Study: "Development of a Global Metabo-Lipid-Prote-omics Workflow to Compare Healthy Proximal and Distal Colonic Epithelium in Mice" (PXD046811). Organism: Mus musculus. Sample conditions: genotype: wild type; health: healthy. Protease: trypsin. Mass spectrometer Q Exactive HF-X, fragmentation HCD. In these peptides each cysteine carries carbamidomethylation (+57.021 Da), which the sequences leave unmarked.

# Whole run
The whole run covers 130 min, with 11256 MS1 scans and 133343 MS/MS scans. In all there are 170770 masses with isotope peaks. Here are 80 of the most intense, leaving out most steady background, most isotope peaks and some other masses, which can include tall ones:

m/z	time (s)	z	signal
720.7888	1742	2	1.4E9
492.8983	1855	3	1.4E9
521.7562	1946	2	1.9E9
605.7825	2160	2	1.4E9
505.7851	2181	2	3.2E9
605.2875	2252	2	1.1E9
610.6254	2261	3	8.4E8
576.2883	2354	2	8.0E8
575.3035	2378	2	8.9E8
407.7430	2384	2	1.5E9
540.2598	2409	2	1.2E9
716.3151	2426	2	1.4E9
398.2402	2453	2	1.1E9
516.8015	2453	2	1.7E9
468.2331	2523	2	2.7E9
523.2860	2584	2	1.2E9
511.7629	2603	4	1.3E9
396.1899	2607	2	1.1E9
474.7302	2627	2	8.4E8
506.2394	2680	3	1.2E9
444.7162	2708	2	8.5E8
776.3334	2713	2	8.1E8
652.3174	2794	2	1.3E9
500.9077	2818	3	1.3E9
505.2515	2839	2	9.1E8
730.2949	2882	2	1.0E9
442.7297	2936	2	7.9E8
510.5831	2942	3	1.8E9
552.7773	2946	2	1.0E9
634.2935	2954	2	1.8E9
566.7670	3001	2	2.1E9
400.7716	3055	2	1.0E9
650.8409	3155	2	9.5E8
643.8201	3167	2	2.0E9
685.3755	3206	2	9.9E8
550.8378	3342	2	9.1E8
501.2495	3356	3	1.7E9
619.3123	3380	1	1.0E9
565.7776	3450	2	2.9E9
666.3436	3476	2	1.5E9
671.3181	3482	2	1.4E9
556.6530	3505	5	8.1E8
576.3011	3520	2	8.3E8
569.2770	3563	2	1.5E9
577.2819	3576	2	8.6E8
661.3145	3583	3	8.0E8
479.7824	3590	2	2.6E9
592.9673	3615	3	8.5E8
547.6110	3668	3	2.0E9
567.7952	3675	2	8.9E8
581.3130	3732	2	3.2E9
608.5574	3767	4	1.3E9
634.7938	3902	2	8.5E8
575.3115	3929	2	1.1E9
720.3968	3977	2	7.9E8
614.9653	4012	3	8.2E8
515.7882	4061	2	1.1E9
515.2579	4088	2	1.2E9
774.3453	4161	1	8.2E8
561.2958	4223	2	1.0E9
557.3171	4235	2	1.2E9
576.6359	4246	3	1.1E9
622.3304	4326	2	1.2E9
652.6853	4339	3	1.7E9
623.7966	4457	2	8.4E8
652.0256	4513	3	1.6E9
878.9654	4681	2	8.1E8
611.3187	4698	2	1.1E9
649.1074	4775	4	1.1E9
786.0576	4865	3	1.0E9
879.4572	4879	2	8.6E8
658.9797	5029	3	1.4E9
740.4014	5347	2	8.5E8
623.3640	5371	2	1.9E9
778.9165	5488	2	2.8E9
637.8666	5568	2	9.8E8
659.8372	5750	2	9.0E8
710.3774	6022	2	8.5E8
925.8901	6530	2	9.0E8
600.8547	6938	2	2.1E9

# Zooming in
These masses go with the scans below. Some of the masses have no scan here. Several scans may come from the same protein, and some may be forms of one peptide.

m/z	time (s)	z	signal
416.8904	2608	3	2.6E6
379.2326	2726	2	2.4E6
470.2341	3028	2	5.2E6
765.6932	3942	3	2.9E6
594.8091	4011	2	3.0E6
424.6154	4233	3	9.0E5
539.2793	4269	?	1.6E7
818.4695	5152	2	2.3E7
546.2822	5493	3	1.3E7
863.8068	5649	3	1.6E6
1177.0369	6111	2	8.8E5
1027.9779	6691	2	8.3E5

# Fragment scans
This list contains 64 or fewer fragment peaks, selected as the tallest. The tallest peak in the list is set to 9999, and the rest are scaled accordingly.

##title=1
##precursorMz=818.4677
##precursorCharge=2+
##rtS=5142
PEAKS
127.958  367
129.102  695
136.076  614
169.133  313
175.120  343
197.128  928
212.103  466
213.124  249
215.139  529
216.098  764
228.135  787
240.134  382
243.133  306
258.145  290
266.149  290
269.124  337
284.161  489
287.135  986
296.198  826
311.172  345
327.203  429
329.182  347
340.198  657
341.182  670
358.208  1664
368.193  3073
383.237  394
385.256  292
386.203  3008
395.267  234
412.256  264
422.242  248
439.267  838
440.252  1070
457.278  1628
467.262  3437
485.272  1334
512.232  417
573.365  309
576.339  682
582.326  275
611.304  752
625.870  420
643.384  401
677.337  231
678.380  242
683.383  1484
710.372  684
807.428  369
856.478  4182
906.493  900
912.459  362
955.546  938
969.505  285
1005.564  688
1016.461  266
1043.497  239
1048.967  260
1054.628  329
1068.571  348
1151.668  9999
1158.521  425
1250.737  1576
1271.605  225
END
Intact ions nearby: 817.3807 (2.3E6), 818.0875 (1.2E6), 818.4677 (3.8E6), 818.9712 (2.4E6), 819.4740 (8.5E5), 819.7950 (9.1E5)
Plausible peptides:
#1 GTAGVVPVVPGEVEVVK, probability 0.90
Explained peaks:
1151.668  y11
856.478  y8
467.262  b6-18
368.193  b5-18
386.203  b5
358.208  a5
457.278  a6
1250.737  y12
485.272  b6
287.135  b4
955.546  y9
197.128  internal-VP
296.198  internal-VVP
228.135  internal-AGV
611.304  internal-PGEVEV
129.102  y1-18
576.339  y11^2+
212.103  b3-18
327.203  internal-AGVV
625.870  y12^2+
512.232  internal-PGEVE
329.182  internal-TAGV
269.124  b4-18
169.133  internal-VP-28
573.365  y5
582.326  b7
395.267  internal-VVPV

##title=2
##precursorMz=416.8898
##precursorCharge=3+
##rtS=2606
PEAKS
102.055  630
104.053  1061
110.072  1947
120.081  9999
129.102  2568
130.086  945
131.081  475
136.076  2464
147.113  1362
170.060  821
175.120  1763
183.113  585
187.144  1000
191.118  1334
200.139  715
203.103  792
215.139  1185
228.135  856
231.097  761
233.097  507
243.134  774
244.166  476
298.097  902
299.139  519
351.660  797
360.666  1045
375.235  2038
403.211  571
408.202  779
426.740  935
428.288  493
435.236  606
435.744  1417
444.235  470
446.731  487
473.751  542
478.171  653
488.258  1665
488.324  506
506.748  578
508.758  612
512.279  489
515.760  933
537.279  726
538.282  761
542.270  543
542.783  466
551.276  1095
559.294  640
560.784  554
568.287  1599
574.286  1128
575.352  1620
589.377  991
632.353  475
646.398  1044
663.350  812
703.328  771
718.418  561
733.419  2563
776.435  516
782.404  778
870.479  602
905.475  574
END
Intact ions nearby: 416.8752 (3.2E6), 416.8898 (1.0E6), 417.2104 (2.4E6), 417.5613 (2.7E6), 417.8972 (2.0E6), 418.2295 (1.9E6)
Plausible peptides:
#1 LTEELKEQMK, probability 0.90
Explained peaks:
129.102  y1-18
568.287  y9^2+
147.113  y1
215.139  b2
104.053  imm. M
187.144  a2
130.086  y1-17
663.350  y5
102.055  imm. E
508.758  y8-18^2+
905.475  y7
776.435  y6
444.235  y7-18^2+
Further peaks fit a co-eluting peptide: FACHSASLTVR (3+, m/z 416.88): y1 175.120, y3 375.235, y5 575.352, y7 733.419, y8 870.479

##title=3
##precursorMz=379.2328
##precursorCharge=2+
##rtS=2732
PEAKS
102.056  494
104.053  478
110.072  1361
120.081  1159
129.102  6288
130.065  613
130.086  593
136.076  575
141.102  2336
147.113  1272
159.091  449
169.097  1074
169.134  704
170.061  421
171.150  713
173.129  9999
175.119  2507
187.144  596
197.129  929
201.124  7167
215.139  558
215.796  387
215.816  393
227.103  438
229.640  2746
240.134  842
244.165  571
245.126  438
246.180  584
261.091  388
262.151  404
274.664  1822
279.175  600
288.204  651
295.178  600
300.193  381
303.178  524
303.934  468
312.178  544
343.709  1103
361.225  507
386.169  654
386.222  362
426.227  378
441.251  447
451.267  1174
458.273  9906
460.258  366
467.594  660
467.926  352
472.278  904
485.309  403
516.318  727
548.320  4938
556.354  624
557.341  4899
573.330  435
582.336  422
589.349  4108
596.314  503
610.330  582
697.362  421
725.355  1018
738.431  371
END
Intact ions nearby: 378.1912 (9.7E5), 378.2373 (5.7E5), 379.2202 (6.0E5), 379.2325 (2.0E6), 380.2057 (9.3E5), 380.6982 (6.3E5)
Plausible peptides:
#1 SIVPVSR, probability 0.95
Explained peaks:
173.129  a2
458.273  y4
201.124  b2
557.341  y5
229.640  y4^2+
175.119  y1
197.129  internal-VP
169.134  internal-VP-28
279.175  y5^2+
441.251  y4-17
245.126  y2-17
262.151  y2
300.193  b3

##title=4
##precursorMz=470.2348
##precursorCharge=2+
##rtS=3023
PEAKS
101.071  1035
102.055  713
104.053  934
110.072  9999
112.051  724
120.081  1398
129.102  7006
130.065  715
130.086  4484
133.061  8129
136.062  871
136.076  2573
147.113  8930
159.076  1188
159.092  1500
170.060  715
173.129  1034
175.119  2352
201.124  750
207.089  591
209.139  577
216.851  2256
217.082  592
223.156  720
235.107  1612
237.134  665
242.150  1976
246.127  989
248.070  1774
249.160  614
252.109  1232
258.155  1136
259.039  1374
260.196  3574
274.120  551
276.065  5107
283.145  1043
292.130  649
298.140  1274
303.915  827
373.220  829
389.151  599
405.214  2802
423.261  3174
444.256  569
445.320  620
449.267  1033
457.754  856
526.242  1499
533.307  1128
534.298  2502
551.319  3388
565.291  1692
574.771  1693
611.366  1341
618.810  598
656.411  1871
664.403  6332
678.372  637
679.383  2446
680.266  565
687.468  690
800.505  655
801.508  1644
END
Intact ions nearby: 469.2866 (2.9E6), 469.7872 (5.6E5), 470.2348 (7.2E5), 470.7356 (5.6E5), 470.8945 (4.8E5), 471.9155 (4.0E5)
Plausible peptides:
#1 DCIQYIK, probability 0.98
Explained peaks:
147.113  y1
129.102  y1-18
664.403  y5
276.065  b2
130.086  y1-17
260.196  y2
551.319  y4
423.261  y3
405.214  internal-IQY
136.076  imm. Y
534.298  y4-17
248.070  a2
533.307  y4-18
101.071  imm. Q
389.151  b3
680.266  b5

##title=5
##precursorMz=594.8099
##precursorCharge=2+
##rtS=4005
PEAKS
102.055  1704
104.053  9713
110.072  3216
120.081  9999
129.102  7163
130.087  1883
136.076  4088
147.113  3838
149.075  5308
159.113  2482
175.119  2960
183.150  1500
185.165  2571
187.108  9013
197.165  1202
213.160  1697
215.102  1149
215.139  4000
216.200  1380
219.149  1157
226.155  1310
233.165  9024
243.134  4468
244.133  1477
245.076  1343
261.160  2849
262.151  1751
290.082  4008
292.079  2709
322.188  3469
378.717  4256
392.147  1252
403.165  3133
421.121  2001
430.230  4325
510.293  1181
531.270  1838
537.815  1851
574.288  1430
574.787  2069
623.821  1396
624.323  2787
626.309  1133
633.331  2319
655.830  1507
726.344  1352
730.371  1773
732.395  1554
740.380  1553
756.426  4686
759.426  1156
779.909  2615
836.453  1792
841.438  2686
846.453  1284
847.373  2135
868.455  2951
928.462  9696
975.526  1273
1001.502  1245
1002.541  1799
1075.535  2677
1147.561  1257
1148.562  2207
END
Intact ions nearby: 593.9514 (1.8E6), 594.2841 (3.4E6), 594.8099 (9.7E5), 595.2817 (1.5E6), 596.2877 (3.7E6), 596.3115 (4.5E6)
Plausible peptides:
#1 IFSTTESYLK, probability 0.99
Explained peaks:
120.081  imm. F
928.462  y8
233.165  a2
129.102  y1-18
136.076  imm. Y
147.113  y1
261.160  b2
841.438  y7
1075.535  y9
130.087  y1-17
102.055  imm. E
740.380  y6
510.293  y4
Further peaks fit a co-eluting peptide: MCEIVFEDPKTPGEK (3+, m/z 593.95): b2 292.079, b3 421.121, y4 430.230, y7 756.426, y10 1147.561

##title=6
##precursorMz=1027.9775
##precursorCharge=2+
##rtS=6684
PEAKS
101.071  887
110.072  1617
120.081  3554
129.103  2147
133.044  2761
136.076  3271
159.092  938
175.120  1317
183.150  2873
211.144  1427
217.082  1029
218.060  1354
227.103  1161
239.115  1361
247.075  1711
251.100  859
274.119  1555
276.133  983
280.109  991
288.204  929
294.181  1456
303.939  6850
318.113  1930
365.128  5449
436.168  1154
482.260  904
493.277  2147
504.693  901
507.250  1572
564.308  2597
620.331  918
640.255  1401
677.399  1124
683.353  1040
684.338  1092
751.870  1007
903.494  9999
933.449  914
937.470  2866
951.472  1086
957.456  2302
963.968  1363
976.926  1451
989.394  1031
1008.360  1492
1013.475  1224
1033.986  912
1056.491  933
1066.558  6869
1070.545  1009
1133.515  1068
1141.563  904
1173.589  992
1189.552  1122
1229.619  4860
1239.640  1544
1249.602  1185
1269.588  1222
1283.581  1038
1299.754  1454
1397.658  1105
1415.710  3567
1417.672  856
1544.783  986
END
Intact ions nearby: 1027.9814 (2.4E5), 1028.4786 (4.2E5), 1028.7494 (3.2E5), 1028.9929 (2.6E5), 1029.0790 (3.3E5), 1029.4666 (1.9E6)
Plausible peptides:
#1 FGCFQWYYPELAAQFK, probability 0.99
Explained peaks:
903.494  y8
1066.558  y9
365.128  b3
1229.619  y10
1415.710  y11
120.081  imm. F
136.076  imm. Y
133.044  imm. C(cam)
129.103  y1-18
493.277  y4
294.181  y2
640.255  b5
218.060  internal-GC
227.103  internal-PE
436.168  internal-CFQ
677.399  y6
989.394  b7
276.133  internal-FQ
159.092  imm. W
482.260  internal-PELAA
101.071  imm. Q

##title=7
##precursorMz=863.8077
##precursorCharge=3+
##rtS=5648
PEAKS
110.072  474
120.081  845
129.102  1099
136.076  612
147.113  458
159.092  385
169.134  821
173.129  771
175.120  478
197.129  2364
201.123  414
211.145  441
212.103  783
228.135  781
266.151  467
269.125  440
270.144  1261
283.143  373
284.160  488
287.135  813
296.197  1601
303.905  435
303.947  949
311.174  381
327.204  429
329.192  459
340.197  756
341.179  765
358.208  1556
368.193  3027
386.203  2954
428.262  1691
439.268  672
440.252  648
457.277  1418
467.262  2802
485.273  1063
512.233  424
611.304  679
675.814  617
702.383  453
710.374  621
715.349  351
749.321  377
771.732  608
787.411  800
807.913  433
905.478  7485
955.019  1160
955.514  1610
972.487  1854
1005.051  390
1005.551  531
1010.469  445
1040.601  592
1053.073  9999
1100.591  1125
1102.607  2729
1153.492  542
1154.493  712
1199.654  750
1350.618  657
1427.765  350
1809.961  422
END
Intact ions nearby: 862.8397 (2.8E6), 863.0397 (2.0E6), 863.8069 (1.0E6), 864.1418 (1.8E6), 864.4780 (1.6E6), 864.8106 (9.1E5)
Compared with scan 1, the neutral mass is about 953.48 Da heavier. The peaks in common include scan 1's b4, b5 and b6. Shifted by that mass, divided by the ion's charge: scan 1's y8 to 1809.961 (y17 here), y11^2+ to 1053.073 (y20^2+ here), y12^2+ to 1102.607 (y21^2+ here).
Plausible peptides:
#1 GTAGVVPVVPGEVEVVKGQPFDVGPR, probability 0.99
Explained peaks:
1053.073  y20^2+
905.478  y17^2+
368.193  b5-18
386.203  b5
467.262  b6-18
1102.607  y21^2+
197.129  internal-VP
972.487  y9
428.262  y4
955.514  y18^2+ M+1
296.197  internal-VVP
358.208  a5
457.277  a6
955.019  y18^2+
1100.591  y10
485.273  b6
120.081  imm. F
169.134  internal-VP-28
287.135  b4
787.411  y7
212.103  b3-18
228.135  internal-AGV
1199.654  y11
611.304  internal-PGEVEV
175.120  y1
329.192  y3
269.125  b4-18
327.204  internal-AGVV
512.233  internal-PGEVE
1809.961  y17
1427.765  y13

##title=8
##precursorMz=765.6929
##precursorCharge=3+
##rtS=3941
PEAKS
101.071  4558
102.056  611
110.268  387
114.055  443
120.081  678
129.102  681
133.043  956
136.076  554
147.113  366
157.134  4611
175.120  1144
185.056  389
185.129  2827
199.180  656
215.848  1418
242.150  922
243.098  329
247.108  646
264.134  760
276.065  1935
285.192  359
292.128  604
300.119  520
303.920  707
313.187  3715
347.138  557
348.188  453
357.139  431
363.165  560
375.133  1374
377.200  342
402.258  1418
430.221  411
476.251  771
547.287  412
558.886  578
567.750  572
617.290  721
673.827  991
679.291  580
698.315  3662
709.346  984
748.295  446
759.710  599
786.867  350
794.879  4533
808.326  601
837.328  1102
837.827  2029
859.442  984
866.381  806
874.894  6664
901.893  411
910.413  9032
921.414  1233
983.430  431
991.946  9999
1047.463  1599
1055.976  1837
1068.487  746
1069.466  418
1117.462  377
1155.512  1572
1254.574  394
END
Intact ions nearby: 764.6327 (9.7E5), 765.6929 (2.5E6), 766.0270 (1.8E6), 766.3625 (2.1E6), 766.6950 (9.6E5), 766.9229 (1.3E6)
Plausible peptides:
#1 ALQYACGNALVCDNVEDARR, probability 0.99
Explained peaks:
991.946  y17^2+
910.413  y16^2+
874.894  y15^2+
157.134  a2
101.071  imm. Q
794.879  y14^2+
313.187  b3
185.129  b2
276.065  internal-CD
1055.976  y18^2+
1047.463  y18-17^2+
402.258  y3
375.133  internal-VCD
175.120  y1
673.827  y11^2+
709.346  y12^2+
859.442  y7
133.043  imm. C(cam)
242.150  internal-LQ
866.381  y15-17^2+
476.251  b4
264.134  internal-QY-28
617.290  y10^2+
102.056  imm. E
292.128  internal-QY
567.750  y9^2+
363.165  internal-QYA
136.076  imm. Y
983.430  y17-17^2+
547.287  b5
901.893  y16-17^2+
430.221  y7^2+
1117.462  y9-17
285.192  a3

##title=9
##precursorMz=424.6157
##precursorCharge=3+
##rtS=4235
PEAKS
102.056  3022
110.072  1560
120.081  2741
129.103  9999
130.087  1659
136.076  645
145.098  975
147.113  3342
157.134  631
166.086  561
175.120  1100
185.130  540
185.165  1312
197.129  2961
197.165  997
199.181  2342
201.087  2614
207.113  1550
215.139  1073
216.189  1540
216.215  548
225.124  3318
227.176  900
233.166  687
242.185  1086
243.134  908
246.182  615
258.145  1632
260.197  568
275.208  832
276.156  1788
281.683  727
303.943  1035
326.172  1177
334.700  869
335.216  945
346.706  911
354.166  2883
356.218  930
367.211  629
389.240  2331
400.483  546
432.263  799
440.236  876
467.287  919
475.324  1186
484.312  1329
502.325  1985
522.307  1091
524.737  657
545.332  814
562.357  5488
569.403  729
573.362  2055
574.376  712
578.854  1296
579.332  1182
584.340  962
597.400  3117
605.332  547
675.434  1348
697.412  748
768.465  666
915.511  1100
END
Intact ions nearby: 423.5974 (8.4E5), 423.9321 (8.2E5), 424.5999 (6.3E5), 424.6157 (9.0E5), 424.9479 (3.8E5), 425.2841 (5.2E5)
Plausible peptides:
#1 KILEIISSLKK, probability 0.99
Explained peaks:
129.103  y1-18
562.357  y5
147.113  y1
597.400  b5
102.056  imm. E
130.087  y1-17
675.434  y6
484.312  b4
475.324  y4
242.185  b2
356.218  internal-ILE
467.287  b4-17
275.208  y2
545.332  y5-17
569.403  a5
281.683  y5^2+

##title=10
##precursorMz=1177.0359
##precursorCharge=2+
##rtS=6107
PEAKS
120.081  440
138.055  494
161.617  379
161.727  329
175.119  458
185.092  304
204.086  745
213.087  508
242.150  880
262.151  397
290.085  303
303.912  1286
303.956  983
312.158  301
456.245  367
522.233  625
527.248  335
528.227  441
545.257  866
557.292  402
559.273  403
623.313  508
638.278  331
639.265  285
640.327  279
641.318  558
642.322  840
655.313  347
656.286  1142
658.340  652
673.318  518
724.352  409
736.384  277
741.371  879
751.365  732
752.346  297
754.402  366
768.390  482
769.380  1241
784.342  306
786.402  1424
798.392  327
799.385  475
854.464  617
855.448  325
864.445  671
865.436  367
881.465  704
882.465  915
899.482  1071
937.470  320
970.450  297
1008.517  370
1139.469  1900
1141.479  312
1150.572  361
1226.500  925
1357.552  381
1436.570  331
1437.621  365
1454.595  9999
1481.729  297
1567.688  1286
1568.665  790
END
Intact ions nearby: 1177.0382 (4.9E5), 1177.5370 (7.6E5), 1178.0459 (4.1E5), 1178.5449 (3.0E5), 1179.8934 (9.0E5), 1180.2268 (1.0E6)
Plausible peptides:
#1 LQTTDNLLPMSPEEFDEMSR, probability 0.99
Explained peaks:
1454.595  y12
1139.469  y9
786.402  b7
1567.688  y13
769.380  b7-17
656.286  b6-17
899.482  b8
1226.500  y10
882.465  b8-17
242.150  b2
881.465  b8-18
522.233  y4
673.318  b6
768.390  b7-18
175.119  y1
120.081  imm. F
559.273  b5
262.151  y2
1357.552  y11
456.245  internal-DNLL
655.313  b6-18
1436.570  y12-18
784.342  y6
185.092  internal-SP

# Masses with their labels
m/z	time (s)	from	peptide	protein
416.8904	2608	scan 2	LTEELKEQMK	Smc1a
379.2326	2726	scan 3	SIVPVSR	Rp2
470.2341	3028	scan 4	DCIQYIK	Smc1a
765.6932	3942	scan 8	ALQYACGNALVCDNVEDARR	Smc1a
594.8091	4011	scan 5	IFSTTESYLK	Ncbp1
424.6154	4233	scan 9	KILEIISSLKK	Hexb
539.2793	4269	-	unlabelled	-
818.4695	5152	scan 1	GTAGVVPVVPGEVEVVK	Mapk3
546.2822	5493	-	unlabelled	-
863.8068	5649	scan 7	GTAGVVPVVPGEVEVVKGQPFDVGPR	Mapk3
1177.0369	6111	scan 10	LQTTDNLLPMSPEEFDEMSR	Stat1
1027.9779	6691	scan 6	FGCFQWYYPELAAQFK	Rp2

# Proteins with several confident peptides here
- Scans 1 and 7: 2 peptides of Mitogen-activated protein kinase 3 (Mapk3, Q63844). These scans cover residues 17-42 of its 380 residues.
- Scans 2, 4 and 8: 3 peptides of Structural maintenance of chromosomes protein 1A (Smc1a, Q9CU62). These scans cover residues 555-561, 608-627 and 681-690 of its 1233 residues.
- Scans 3 and 6: 2 peptides of Protein XRP2 (Rp2, Q9EPK2). These scans cover residues 142-157 and 216-222 of its 347 residues.